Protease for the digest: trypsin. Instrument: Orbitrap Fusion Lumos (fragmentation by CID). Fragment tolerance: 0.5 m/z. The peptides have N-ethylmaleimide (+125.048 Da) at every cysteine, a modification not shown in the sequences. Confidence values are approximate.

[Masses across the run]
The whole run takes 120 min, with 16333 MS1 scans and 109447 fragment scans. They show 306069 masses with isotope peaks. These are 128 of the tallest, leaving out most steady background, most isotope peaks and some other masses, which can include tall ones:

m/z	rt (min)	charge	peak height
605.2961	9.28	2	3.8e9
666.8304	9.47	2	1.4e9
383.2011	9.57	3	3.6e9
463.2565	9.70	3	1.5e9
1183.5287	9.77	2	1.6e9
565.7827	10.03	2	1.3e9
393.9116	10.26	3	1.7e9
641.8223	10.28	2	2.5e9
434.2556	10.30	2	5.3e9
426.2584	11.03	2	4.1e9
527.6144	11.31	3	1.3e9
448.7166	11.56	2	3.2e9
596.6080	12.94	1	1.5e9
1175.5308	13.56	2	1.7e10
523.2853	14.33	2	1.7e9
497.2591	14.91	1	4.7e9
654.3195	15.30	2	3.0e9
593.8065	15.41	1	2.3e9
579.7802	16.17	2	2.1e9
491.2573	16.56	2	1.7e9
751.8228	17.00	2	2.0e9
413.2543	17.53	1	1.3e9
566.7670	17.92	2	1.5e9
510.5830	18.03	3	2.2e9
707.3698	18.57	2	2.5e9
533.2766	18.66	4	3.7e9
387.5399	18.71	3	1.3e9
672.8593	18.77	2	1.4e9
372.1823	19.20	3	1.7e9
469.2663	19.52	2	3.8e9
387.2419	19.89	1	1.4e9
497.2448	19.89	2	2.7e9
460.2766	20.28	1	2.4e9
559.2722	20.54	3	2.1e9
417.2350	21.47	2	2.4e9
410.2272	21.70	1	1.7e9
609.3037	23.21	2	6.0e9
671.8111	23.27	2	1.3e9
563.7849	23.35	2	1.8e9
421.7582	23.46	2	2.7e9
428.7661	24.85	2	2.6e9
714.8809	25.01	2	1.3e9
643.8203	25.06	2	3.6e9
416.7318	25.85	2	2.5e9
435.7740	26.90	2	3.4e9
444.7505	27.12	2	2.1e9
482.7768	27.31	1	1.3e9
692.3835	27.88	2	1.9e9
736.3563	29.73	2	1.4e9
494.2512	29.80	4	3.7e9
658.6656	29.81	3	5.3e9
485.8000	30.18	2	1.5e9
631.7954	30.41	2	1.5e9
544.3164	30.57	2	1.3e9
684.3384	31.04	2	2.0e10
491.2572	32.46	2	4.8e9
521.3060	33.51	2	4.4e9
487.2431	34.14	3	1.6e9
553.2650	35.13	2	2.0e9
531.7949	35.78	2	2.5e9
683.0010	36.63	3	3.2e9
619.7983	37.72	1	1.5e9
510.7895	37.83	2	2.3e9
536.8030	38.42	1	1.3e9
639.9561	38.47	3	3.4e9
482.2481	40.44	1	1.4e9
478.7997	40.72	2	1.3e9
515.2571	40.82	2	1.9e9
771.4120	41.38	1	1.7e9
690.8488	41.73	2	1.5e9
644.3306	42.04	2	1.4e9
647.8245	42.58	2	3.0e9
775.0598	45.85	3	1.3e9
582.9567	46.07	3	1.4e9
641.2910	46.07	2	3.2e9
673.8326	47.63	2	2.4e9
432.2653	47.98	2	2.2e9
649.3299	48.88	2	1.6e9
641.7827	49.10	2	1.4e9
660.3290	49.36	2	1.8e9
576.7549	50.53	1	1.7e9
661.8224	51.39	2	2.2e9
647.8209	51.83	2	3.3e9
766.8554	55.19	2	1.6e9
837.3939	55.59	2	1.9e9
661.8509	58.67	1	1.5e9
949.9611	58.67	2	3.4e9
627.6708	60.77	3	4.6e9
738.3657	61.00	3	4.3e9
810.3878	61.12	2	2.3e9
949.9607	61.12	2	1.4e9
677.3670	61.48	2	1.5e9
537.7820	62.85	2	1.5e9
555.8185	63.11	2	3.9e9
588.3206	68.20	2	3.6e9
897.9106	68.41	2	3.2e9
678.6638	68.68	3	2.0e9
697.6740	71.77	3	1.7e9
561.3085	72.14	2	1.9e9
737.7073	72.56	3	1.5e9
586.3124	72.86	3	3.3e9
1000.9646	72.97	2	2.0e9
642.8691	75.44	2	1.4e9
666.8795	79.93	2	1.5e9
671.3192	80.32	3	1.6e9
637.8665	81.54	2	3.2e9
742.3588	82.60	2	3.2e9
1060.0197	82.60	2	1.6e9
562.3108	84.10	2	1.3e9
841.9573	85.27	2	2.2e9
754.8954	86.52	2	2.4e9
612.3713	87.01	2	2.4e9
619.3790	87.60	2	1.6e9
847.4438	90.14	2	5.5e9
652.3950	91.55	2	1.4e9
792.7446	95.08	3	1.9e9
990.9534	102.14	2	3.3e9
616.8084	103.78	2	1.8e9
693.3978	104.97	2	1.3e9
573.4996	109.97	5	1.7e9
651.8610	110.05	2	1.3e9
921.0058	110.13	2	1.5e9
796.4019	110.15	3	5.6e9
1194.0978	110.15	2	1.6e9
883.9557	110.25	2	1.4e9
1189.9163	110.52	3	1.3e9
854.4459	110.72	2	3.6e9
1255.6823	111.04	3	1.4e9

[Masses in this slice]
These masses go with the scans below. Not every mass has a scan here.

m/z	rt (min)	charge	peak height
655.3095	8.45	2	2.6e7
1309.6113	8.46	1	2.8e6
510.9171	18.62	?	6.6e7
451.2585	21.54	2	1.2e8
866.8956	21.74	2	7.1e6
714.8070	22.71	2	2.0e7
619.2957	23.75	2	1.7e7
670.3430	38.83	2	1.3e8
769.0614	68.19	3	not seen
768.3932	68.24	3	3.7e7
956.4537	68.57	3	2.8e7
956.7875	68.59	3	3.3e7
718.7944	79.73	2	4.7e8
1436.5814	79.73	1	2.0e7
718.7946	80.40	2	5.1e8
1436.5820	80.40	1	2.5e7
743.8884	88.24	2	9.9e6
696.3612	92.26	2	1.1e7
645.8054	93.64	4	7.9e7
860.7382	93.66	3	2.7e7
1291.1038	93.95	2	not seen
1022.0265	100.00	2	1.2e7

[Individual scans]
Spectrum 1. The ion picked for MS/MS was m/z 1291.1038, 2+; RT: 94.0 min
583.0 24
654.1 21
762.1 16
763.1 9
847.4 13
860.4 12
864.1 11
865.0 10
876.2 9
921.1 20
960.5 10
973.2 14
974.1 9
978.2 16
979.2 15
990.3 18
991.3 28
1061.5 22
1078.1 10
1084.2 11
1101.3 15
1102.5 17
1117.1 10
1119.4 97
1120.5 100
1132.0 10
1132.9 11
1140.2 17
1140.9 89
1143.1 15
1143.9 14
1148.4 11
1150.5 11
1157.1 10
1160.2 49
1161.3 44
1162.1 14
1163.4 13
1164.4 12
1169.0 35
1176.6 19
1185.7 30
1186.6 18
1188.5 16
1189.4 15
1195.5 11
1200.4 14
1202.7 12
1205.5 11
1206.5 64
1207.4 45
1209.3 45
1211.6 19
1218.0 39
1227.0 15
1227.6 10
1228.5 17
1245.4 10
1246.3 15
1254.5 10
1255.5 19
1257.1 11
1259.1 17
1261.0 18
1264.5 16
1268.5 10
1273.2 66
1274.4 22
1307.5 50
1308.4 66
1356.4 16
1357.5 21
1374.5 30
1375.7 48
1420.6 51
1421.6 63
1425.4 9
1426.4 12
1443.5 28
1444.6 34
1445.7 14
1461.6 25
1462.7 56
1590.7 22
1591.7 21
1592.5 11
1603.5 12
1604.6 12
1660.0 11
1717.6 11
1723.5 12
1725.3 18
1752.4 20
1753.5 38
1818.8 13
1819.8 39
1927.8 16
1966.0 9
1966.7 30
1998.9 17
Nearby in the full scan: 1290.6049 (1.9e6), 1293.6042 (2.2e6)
What each peak is:
654.1 y5
1119.4 y10
1206.5 y11 +S
1307.5 y12 +T
1420.6 y13 +L
1590.7 y15 +GL
1818.8 y16 +C
1140.9 y20++
1209.3 y21++ +H
762.1 b6
1160.2 b9 +CGL
1374.5 b11 +LT
1461.6 b12 +S
973.2 b7-NH3
1255.5 b10-H2O
1356.4 b11-H2O
1357.5 b11-NH3
1443.5 b12-H2O
1245.4 a10
763.1 b6 M+1
974.1 b7-NH3 M+1
1161.3 b9 M+1
1207.4 y11 M+1
1591.7 y15 M+1
Call: YHGEQFCGLLTSPTGPLAACHK picked at isotope +1 (probable)

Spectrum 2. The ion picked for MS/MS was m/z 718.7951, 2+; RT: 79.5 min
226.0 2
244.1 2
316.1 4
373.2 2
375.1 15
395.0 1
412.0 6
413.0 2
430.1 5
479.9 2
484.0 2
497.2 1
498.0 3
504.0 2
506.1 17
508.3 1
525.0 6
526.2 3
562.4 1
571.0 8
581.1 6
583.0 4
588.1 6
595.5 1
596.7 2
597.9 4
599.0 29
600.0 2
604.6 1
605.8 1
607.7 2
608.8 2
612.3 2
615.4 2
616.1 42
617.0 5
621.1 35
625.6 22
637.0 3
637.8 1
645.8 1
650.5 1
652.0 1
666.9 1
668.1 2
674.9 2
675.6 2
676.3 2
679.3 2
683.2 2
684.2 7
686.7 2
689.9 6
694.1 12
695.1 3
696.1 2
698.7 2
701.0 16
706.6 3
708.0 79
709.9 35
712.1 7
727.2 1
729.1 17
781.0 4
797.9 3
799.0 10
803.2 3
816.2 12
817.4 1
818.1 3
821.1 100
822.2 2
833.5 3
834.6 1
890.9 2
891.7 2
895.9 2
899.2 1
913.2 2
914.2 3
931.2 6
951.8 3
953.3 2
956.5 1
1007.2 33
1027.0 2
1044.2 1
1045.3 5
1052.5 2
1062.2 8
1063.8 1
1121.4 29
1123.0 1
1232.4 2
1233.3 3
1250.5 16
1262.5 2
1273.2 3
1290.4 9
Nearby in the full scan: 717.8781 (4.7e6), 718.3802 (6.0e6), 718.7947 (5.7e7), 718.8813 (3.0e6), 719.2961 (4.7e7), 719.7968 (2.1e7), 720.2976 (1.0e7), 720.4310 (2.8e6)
What each peak is:
375.1 y2 +CK
506.1 y3 +M
621.1 y4 +D
708.0 y5 +S
821.1 y6 +L
1007.2 y7 +W
1121.4 y8 +N
1250.5 y9 +E
625.6 y9++
316.1 b3 +GEE
430.1 b4 +N
616.1 b5 +W
729.1 b6 +L
816.2 b7 +S
931.2 b8 +D
1062.2 b9 +M
1290.4 b10 +C
803.2 y6-H2O
1233.3 y9-NH3
412.0 b4-H2O
599.0 b5-NH3
712.1 b6-NH3
799.0 b7-NH3
913.2 b8-H2O
914.2 b8-NH3
1045.3 b9-NH3
1273.2 b10-NH3
588.1 a5
709.9 prec-H2O++
600.0 b5-NH3 M+1
617.0 b5 M+1
822.2 y6 M+1
Call: GEENWLSDMCK (secure)

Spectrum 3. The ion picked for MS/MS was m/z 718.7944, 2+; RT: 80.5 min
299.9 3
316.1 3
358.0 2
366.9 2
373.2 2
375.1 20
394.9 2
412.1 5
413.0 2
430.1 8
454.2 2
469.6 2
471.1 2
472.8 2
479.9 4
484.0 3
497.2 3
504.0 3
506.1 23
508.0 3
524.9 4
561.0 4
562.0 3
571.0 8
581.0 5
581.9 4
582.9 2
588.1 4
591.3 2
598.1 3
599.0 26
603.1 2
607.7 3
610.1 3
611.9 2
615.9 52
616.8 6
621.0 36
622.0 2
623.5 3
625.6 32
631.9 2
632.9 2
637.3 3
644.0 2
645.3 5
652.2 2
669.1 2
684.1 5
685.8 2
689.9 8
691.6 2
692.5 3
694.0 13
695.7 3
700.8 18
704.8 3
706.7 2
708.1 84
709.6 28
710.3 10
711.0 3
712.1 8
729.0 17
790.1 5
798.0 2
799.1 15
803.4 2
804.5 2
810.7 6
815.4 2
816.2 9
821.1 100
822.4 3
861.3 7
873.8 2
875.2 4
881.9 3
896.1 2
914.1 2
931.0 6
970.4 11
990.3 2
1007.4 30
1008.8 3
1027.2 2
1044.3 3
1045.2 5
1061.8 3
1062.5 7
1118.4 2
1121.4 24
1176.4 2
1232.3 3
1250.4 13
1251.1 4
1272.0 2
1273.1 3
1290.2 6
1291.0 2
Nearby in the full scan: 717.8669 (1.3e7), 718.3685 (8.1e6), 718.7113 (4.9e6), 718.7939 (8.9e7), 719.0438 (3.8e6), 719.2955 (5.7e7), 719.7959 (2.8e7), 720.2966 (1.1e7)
Same precursor as scan 2. Shared peaks include that scan's y3, y4, y5, y6, y7, y8, y9 and y9++.
What each peak is:
375.1 y2 +CK
506.1 y3 +M
621.0 y4 +D
708.1 y5 +S
821.1 y6 +L
1007.4 y7 +W
1121.4 y8 +N
1250.4 y9 +E
625.6 y9++
316.1 b3 +GEE
430.1 b4 +N
615.9 b5 +W
729.0 b6 +L
816.2 b7 +S
1062.5 b9 +DM
603.1 y4-H2O
1232.3 y9-H2O
412.1 b4-H2O
598.1 b5-H2O
599.0 b5-NH3
799.1 b7-NH3
1044.3 b9-H2O
1045.2 b9-NH3
709.6 prec-H2O++
616.8 b5 M+1
622.0 y4 M+1
Call: GEENWLSDMCK (secure)

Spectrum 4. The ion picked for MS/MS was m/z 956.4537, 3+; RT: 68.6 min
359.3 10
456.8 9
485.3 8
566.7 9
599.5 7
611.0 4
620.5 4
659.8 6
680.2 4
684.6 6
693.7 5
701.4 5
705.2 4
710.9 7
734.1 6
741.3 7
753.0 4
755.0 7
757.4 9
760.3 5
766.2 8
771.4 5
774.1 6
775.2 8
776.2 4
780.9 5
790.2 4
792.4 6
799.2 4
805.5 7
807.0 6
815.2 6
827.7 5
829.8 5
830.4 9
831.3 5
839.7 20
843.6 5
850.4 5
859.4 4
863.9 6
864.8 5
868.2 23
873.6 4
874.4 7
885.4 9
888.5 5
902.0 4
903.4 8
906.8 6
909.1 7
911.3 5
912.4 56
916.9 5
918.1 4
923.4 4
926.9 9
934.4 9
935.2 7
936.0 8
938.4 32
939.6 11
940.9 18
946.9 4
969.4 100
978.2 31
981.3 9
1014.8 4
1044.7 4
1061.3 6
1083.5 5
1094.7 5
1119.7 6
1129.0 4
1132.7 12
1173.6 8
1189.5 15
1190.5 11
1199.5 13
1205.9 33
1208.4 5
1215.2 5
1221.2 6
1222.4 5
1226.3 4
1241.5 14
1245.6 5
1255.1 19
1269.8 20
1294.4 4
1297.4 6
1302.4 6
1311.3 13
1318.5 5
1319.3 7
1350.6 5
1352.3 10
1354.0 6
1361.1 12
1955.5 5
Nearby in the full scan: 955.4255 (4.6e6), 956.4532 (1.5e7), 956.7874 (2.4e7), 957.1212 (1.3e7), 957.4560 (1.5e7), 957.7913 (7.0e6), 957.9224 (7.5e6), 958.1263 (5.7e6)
What each peak is:
359.3 y3 +IVK
701.4 y7
912.4 y9 +PN
456.8 y9++
969.4 y10 +G
1132.7 y11 +Y
566.7 y11++
1189.5 y12 +G
1318.5 y13 +E
916.9 y17++
981.3 y18++ +E
1205.9 y22++
1241.5 y23++ +A
1269.8 y24++ +G
693.7 b14++
775.2 b15++ +Y
839.7 b16++ +E
868.2 b17++ +G
1955.5 b19 +YG
978.2 b19++
1255.1 b25++
1311.3 b26++ +I
1361.1 b27++ +V
926.9 y27-H2O+++
766.2 b15-H2O++
940.9 b18-H2O++
1352.3 b27-H2O++
1190.5 y12 M+1
Call: AAGEGAGDNYEHITYEGYGPNGTAIIVK (secure)

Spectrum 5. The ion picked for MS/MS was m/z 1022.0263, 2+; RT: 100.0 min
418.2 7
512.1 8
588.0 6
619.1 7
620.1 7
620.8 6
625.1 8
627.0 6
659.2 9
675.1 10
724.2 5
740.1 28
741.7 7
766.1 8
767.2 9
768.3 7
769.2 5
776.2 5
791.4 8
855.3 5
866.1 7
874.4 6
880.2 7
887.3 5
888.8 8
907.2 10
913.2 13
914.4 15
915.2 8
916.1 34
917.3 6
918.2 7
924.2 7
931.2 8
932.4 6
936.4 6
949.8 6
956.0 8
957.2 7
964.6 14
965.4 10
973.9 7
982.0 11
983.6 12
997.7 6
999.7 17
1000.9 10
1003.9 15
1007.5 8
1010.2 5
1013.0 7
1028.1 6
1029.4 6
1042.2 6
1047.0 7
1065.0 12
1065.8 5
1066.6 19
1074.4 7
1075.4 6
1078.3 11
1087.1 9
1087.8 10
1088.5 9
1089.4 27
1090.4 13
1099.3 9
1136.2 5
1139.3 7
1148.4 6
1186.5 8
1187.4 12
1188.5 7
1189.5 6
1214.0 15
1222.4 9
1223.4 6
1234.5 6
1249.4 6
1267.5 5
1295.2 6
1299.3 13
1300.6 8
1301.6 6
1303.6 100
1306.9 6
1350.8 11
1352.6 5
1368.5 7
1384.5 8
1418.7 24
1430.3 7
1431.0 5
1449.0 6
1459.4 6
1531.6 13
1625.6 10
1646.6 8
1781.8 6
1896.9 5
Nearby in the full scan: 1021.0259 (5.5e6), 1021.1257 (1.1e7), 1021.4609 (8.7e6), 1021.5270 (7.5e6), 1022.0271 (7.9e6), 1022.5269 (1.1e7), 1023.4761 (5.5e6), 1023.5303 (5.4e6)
What each peak is:
418.2 y4
588.0 y6 +GL
675.1 y7 +S
776.2 y8 +T
907.2 y9 +M
1078.3 y11 +GN
1303.6 y13 +PQ
1418.7 y14 +D
1531.6 y15 +L
1646.6 y16 +D
880.2 y17++ +L
916.1 y18++ +A
512.1 b5
625.1 b6 +L
740.1 b7 +D
965.4 b9 +PQ
1267.5 b12 +GNM
1368.5 b13 +T
1625.6 b16 +SGL
1781.8 b18 +GV
1896.9 b19 +D
1249.4 b12-H2O
1013.0 prec-H2O++
Call: VLALDLDPQGNMTSGLGVDK (secure)

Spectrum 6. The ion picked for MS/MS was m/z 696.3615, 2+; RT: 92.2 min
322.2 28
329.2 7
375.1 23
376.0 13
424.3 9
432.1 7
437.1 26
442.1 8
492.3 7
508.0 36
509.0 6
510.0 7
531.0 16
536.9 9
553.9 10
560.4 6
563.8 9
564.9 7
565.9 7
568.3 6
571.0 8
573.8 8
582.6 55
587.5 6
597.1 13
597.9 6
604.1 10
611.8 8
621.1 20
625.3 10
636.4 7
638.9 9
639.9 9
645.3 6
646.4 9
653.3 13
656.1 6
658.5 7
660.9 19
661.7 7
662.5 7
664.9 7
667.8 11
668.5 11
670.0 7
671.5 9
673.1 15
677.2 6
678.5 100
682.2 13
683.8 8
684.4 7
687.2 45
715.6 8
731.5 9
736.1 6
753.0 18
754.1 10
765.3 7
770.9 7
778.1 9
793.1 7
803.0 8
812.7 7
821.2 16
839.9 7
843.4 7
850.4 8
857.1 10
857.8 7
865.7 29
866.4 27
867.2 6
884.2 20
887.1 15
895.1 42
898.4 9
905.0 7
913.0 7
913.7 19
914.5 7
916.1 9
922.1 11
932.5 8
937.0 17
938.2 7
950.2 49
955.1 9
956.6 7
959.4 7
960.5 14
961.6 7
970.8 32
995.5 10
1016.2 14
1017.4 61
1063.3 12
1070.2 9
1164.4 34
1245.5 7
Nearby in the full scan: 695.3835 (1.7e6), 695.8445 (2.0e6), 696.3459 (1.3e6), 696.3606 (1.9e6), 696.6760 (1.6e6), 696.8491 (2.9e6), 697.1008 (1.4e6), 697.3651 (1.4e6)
What each peak is:
437.1 y3 +DFR
508.0 y4 +A
621.1 y5 +I
821.2 y7 +EA
950.2 y8 +E
1063.3 y9 +I
1164.4 y10 +T
582.6 y10++
442.1 b4
571.0 b5 +E
884.2 b8 +EAI
1070.2 b10 +AD
604.1 y5-NH3
687.2 prec-H2O++
509.0 y4 M+1
Call: LNTIEEAIADFR (secure)

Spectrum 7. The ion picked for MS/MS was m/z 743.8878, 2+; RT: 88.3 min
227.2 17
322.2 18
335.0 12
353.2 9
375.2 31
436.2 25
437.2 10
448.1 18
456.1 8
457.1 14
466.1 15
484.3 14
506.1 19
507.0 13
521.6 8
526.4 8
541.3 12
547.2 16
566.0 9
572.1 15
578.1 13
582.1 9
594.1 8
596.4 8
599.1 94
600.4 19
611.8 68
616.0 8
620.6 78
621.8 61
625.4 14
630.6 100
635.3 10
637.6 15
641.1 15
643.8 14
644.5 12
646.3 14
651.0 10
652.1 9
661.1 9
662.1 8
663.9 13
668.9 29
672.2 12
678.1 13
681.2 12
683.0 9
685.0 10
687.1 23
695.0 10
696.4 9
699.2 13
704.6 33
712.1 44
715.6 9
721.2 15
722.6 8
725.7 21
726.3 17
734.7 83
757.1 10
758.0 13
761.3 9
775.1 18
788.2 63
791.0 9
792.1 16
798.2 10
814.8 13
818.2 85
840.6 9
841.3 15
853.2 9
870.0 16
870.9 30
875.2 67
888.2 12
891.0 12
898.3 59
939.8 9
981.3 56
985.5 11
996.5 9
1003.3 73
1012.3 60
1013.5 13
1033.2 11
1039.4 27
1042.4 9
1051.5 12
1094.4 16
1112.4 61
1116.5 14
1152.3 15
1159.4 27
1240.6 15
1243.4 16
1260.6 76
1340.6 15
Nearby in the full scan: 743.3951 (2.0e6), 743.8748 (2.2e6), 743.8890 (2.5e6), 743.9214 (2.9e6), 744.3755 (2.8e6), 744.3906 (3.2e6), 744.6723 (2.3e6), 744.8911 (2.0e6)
What each peak is:
322.2 y2 +FR
436.2 y3 +N
599.1 y4 +Y
712.1 y5 +I
841.3 y6 +E
898.3 y7 +G
1012.3 y8 +N
1159.4 y9 +F
1260.6 y10 +T
630.6 y10++
227.2 b2 +LI
646.3 b6
775.1 b7 +E
888.2 b8 +I
1051.5 b9 +Y
582.1 y4-NH3
457.1 b4-H2O
572.1 b5-NH3
734.7 prec-H2O++
437.2 y3 M+1
1013.5 y8 M+1
Call: LITFNGEIYNFR (secure)

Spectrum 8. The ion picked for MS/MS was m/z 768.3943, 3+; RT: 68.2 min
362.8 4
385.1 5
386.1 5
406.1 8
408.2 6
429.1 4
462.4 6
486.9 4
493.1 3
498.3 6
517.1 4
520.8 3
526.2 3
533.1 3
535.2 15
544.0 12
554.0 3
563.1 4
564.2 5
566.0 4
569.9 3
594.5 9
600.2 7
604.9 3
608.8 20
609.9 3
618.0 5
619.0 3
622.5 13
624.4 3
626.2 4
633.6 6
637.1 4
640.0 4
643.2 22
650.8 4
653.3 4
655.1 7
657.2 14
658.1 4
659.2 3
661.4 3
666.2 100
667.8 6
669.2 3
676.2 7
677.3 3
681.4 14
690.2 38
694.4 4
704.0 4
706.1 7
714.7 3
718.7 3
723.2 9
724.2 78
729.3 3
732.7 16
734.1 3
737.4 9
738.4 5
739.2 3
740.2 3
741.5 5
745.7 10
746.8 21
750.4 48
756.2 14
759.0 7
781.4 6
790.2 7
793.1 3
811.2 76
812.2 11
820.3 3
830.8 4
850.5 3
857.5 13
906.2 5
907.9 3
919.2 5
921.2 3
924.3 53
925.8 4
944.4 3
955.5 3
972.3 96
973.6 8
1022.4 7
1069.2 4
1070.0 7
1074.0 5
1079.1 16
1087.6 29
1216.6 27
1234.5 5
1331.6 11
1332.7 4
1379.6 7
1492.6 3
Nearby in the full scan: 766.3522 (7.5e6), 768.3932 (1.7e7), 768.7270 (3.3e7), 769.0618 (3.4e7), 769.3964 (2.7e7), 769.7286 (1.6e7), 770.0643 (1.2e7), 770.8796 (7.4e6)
What each peak is:
498.3 y4
724.2 y6 +PE
811.2 y7 +S
924.3 y8 +L
1087.6 y9 +Y
1234.5 y10 +F
1331.6 y11 +P
666.2 y11++
1074.0 y19++
544.0 b5
643.2 b6 +V
756.2 b7 +I
857.5 b8 +T
535.2 b10++ +DP
1216.6 b11 +F
1379.6 b12 +Y
690.2 b12++
1492.6 b13 +L
746.8 b13++
1079.1 b19++
657.2 y11-H2O++
608.8 b11++ or y10-H2O++
681.4 b12-H2O++ or y18-H2O+++
972.3 b9 or b17++
812.2 y7 M+1
1332.7 y11 M+1
Call: RSENGVITDPFYLSPEHTLK (secure)

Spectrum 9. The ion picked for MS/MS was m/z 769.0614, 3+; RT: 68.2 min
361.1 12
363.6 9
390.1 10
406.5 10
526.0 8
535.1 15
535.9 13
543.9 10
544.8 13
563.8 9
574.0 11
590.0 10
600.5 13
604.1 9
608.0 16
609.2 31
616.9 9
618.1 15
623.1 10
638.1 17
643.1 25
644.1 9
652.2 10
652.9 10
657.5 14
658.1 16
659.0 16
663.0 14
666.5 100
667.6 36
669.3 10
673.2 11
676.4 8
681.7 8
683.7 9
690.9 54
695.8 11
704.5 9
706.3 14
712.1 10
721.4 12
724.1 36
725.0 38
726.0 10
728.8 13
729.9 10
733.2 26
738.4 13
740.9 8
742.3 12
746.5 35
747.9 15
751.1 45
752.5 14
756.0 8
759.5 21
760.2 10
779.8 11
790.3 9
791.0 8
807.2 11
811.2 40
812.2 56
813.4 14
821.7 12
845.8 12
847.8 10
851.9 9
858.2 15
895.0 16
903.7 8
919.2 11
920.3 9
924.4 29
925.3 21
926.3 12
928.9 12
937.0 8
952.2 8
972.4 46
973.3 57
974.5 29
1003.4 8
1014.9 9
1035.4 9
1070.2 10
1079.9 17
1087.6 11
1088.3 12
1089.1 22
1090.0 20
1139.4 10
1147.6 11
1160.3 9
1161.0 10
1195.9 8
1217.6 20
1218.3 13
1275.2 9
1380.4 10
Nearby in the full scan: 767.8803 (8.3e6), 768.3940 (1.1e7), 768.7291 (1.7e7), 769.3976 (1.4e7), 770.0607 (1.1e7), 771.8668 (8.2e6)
What each peak is:
361.1 y3 +TLK
724.1 y6 +PEH
811.2 y7 +S
924.4 y8 +L
1087.6 y9 +Y
666.5 y11++ +PF
858.2 b8
973.3 b9 +D
609.2 b11++ +PF
1380.4 b12 +Y
690.9 b12++
791.0 b14++ +LS
972.4 b17++ +PEH
925.3 y8 M+1
974.5 b9 M+1
Call: RSEN(deam)GVITDPFYLSPEHTLK picked at isotope +1 (favoured); RSENGVITDPFYLSPEHTLK picked at isotope +2 (outside chance)

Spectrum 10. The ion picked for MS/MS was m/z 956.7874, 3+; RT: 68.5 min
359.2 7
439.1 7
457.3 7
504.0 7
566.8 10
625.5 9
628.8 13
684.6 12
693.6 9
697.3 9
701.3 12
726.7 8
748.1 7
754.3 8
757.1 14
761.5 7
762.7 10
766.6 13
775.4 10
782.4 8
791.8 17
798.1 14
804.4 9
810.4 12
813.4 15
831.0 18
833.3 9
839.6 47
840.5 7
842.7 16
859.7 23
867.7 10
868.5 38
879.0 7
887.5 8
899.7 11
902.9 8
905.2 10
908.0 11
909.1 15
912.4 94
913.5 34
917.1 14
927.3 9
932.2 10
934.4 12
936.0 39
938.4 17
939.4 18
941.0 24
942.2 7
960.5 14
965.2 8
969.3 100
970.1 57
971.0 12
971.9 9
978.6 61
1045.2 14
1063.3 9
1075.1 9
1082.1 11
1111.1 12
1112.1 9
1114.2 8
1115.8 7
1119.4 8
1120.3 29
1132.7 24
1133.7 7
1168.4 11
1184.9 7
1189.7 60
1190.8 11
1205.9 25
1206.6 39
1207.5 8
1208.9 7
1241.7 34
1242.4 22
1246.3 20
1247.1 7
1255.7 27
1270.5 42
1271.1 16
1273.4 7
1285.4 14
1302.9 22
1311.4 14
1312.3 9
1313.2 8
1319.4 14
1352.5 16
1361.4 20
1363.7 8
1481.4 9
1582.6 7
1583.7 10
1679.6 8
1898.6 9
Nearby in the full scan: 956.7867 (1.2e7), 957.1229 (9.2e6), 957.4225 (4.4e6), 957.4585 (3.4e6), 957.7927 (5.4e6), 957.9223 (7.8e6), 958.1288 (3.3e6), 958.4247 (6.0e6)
What each peak is:
359.2 y3 +IVK
701.3 y7
912.4 y9 +PN
1132.7 y11 +YG
566.8 y11++
1189.7 y12 +G
1582.6 y15 +TYE
791.8 y15++
917.1 y17++ +HI
1063.3 y19++ +YE
1120.3 y20++ +N
1241.7 y23++ +AGD
1270.5 y24++ +G
457.3 b6
1285.4 b13
775.4 b15++ +TY
868.5 b17++ +EG
1898.6 b18 +Y
978.6 b19++ +G
1361.4 b27++
439.1 b6-H2O
831.0 b16-H2O++
941.0 b18-H2O++
1075.1 b21-H2O++
839.6 b16++ or y16-H2O++
969.3 y10 or b19-H2O++
913.5 y9 M+1
1133.7 y11 M+1
1190.8 y12 M+1
Call: AAGEGAGDNYEHITYEGYGPNGTAIIVK picked at isotope +1 (secure)

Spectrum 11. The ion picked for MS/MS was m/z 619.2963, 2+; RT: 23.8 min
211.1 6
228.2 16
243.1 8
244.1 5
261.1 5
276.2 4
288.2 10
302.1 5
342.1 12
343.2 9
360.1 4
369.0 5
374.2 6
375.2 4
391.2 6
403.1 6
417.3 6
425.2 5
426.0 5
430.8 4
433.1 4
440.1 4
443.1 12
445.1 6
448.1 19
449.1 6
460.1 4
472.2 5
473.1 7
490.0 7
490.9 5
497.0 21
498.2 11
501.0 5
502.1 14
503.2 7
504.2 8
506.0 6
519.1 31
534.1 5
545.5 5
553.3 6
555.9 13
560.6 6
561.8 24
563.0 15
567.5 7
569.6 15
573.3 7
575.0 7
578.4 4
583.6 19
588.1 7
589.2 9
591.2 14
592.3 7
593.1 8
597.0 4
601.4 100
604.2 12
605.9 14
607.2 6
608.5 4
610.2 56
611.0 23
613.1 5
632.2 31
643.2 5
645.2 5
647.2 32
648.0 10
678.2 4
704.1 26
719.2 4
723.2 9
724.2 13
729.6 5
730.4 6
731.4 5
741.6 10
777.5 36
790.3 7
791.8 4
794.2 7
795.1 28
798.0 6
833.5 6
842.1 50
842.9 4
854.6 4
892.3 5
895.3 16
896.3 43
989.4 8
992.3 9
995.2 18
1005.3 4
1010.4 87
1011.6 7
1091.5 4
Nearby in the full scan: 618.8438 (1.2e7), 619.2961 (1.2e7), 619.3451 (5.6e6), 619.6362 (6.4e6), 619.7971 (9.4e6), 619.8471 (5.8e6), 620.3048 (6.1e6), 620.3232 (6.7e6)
What each peak is:
448.1 y3 +YEH
519.1 y4 +A
632.2 y5 +L
795.1 y6 +Y
896.3 y7 +T
1010.4 y8 +N
569.6 y9++ +Q
342.1 b3 +VQN
443.1 b4 +T
719.2 b6 +YL
790.3 b7 +A
502.1 y4-NH3
992.3 y8-H2O
425.2 b4-H2O
426.0 b4-NH3
589.2 b5-NH3
610.2 prec-H2O++
449.1 y3 M+1
Call: VQNTYLAYEH (secure)

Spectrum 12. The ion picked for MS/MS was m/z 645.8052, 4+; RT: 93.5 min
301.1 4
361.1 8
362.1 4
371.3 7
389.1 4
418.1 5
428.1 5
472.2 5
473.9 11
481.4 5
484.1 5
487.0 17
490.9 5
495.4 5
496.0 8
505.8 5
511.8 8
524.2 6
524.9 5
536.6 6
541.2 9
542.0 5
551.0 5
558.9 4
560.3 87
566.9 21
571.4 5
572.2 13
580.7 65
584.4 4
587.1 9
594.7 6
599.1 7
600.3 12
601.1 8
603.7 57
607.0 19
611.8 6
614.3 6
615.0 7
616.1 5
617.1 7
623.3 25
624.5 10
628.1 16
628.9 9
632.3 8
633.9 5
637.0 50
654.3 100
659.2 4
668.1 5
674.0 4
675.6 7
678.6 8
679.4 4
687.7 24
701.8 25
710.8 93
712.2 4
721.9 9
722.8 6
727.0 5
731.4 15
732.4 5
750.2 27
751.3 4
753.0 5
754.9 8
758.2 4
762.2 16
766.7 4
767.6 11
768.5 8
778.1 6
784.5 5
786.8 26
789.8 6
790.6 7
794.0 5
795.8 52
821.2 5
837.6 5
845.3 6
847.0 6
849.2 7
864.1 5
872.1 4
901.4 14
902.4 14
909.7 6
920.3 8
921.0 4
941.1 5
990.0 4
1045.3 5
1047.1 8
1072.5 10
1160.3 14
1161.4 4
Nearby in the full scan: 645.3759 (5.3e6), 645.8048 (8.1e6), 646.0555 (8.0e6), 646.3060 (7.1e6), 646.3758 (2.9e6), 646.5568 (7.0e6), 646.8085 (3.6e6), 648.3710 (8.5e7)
What each peak is:
560.3 y10++
603.7 y11++ +S
710.8 y13++ +LT
767.6 y14++ +L
795.8 y15++ +G
607.0 y16+++ +C
301.1 b2 +YH
487.0 b4 +GE
615.0 b5 +Q
762.2 b6 +F
1160.3 b9 +CGL
580.7 b9++
687.7 b11++ +LT
731.4 b12++ +S
750.2 y6-NH3
701.8 y13-H2O++
786.8 y15-H2O++
587.1 a5
637.0 b10++ or y5-NH3
654.3 y5 or y12++
751.3 y6-NH3 M+1
1161.4 b9 M+1
Call: YHGEQFCGLLTSPTGPLAACHK (secure)

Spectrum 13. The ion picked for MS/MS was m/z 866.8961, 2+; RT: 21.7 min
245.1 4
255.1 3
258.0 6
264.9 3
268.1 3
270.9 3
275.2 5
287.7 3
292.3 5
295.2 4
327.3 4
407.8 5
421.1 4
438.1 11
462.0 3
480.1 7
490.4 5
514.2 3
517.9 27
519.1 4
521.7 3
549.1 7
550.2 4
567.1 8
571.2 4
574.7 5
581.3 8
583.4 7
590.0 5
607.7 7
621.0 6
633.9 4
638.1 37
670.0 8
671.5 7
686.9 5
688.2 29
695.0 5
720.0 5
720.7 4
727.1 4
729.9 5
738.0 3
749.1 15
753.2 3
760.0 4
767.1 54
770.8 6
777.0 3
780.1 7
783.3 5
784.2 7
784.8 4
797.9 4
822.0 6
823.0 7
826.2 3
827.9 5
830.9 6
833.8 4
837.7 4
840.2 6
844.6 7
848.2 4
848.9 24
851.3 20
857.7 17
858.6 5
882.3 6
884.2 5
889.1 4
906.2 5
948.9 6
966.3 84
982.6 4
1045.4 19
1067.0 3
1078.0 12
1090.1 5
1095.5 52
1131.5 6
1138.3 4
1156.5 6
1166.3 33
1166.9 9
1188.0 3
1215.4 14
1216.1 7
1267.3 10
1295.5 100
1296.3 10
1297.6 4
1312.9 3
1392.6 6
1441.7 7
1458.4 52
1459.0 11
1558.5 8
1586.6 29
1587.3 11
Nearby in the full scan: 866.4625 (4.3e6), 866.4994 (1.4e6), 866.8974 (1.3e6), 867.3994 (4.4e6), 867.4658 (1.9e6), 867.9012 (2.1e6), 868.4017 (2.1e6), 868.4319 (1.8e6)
What each peak is:
275.2 y2 +QK
438.1 y3 +Y
567.1 y4 +E
638.1 y5 +A
767.1 y6 +E
882.3 y7 +D
1045.4 y8 +Y
1215.4 y10 +GI
517.9 b4
688.2 b6 +GI
851.3 b7 +Y
966.3 b8 +D
1095.5 b9 +E
1166.3 b10 +A
1295.5 b11 +E
1458.4 b12 +Y
1586.6 b13 +Q
258.0 y2-NH3
421.1 y3-NH3
549.1 y4-H2O
749.1 y6-H2O
270.9 b2-NH3
857.7 prec-H2O++
1296.3 b11 M+1
Call: RMTEGIYDEAEYQK (secure)

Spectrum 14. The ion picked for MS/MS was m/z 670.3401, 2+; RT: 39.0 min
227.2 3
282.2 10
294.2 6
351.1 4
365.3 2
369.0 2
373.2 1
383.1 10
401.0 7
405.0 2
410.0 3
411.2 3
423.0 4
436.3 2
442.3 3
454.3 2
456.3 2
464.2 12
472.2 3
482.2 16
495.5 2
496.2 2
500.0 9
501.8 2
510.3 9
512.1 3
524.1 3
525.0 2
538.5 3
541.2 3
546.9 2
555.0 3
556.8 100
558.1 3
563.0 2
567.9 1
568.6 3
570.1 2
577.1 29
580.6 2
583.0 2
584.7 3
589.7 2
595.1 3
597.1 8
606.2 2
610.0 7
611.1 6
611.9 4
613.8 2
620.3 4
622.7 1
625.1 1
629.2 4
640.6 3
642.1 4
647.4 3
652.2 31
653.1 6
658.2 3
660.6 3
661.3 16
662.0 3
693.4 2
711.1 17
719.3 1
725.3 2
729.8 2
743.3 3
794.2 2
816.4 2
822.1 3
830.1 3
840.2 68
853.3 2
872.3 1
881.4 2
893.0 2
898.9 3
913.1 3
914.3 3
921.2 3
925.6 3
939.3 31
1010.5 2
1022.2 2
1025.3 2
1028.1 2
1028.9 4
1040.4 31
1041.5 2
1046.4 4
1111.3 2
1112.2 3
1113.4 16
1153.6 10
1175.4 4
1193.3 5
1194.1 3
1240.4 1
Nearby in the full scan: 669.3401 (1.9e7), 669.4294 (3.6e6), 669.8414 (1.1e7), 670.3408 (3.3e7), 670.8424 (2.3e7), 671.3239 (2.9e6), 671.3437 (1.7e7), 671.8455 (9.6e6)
What each peak is:
294.2 y2 +FK
423.0 y3 +E
510.3 y4 +S
597.1 y5 +S
711.1 y6 +N
840.2 y7 +E
939.3 y8 +V
1040.4 y9 +T
1153.6 y10 +I
577.1 y10++
401.0 b4
500.0 b5 +V
629.2 b6 +E
743.3 b7 +N
1046.4 b10 +SSE
1193.3 b11 +F
921.2 y8-H2O
282.2 b3-H2O
383.1 b4-H2O
482.2 b5-H2O
1175.4 b11-H2O
472.2 a5
661.3 prec-H2O++
1041.5 y9 M+1
Call: VSITVENSSEFK (secure)

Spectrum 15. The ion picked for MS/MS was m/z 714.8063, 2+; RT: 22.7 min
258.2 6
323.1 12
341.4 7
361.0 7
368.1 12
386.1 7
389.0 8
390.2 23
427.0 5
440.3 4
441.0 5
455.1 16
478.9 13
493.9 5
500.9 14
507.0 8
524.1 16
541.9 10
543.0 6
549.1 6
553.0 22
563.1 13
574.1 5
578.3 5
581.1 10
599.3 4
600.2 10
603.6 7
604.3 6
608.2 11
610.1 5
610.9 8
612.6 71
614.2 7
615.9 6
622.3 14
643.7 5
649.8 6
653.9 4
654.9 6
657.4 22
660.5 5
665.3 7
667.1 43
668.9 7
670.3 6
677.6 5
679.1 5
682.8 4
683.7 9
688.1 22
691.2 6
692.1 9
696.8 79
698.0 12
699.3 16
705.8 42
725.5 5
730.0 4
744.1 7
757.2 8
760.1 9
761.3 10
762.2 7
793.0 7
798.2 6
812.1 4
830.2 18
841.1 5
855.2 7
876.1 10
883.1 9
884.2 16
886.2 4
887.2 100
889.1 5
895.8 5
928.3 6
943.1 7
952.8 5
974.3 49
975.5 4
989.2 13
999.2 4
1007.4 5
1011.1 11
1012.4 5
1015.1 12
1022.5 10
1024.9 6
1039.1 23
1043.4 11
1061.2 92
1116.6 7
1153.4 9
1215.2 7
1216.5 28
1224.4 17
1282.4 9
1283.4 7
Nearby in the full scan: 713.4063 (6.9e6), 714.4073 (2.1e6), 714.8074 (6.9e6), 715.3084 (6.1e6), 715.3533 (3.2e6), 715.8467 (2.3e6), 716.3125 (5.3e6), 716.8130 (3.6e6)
What each peak is:
390.2 y3 +NEK
553.0 y4 +Y
667.1 y5 +N
830.2 y6 +Y
887.2 y7 +G
974.3 y8 +S
1061.2 y9 +S
1224.4 y10 +Y
612.6 y10++
368.1 b3 +GFY
455.1 b4 +S
541.9 b5 +S
599.3 b6 +G
876.1 b8 +YN
1039.1 b9 +Y
1153.4 b10 +N
1282.4 b11 +E
1043.4 y9-H2O
524.1 b5-H2O
581.1 b6-H2O
744.1 b7-H2O
427.0 a4
705.8 prec-H2O++
975.5 y8 M+1
1283.4 b11 M+1
Call: GFYSSGYNYNEK (secure)

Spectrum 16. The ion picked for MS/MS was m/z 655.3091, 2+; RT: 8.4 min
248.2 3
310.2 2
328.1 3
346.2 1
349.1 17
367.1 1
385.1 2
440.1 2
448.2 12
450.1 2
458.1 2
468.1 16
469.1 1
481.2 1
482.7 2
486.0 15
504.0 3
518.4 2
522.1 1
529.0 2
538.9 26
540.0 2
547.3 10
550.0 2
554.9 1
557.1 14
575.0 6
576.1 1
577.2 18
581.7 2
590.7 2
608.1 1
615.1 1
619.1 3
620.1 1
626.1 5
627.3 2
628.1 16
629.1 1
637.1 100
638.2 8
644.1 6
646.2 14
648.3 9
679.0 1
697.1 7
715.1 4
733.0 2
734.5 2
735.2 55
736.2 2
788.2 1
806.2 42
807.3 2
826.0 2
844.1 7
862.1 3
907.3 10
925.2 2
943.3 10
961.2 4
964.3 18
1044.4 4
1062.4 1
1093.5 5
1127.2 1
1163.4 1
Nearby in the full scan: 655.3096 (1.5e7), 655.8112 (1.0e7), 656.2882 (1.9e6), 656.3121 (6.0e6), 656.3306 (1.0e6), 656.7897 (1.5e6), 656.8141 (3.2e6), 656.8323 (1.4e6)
What each peak is:
248.2 y2 +TK
349.1 y3 +T
448.2 y4 +V
577.2 y5 +E
648.3 y6 +A
735.2 y7 +S
806.2 y8 +A
907.3 y9 +T
964.3 y10 +G
1093.5 y11 +E
547.3 y11++
590.7 y12++ +S
504.0 b5
575.0 b6 +A
862.1 b9 +SAE
961.2 b10 +V
581.7 y12-H2O++
328.1 b3-H2O
385.1 b4-H2O
486.0 b5-H2O
557.1 b6-H2O
644.1 b7-H2O
715.1 b8-H2O
844.1 b9-H2O
943.3 b10-H2O
1044.4 b11-H2O
646.2 prec-H2O++
576.1 b6 M+1
736.2 y7 M+1
807.3 y8 M+1
Call: ESEGTASAEVTTK (secure)

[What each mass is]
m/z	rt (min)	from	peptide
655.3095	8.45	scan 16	ESEGTASAEVTTK
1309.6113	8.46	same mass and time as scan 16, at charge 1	ESEGTASAEVTTK
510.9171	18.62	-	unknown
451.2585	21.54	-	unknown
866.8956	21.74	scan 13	RMTEGIYDEAEYQK
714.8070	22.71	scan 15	GFYSSGYNYNEK
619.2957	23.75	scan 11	VQNTYLAYEH
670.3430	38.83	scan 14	VSITVENSSEFK
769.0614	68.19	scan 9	RSEN(deam)GVITDPFYLSPEHTLK picked at isotope +1 (uncertain)
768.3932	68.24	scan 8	RSENGVITDPFYLSPEHTLK
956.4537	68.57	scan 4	AAGEGAGDNYEHITYEGYGPNGTAIIVK
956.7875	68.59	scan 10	AAGEGAGDNYEHITYEGYGPNGTAIIVK picked at isotope +1
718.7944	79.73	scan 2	GEENWLSDMCK
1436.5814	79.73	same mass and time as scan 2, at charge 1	GEENWLSDMCK
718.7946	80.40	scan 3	GEENWLSDMCK
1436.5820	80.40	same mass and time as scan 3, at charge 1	GEENWLSDMCK
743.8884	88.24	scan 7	LITFNGEIYNFR
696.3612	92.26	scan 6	LNTIEEAIADFR
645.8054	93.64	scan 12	YHGEQFCGLLTSPTGPLAACHK
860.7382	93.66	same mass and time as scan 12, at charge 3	YHGEQFCGLLTSPTGPLAACHK
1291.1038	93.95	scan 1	YHGEQFCGLLTSPTGPLAACHK picked at isotope +1
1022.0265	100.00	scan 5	VLALDLDPQGNMTSGLGVDK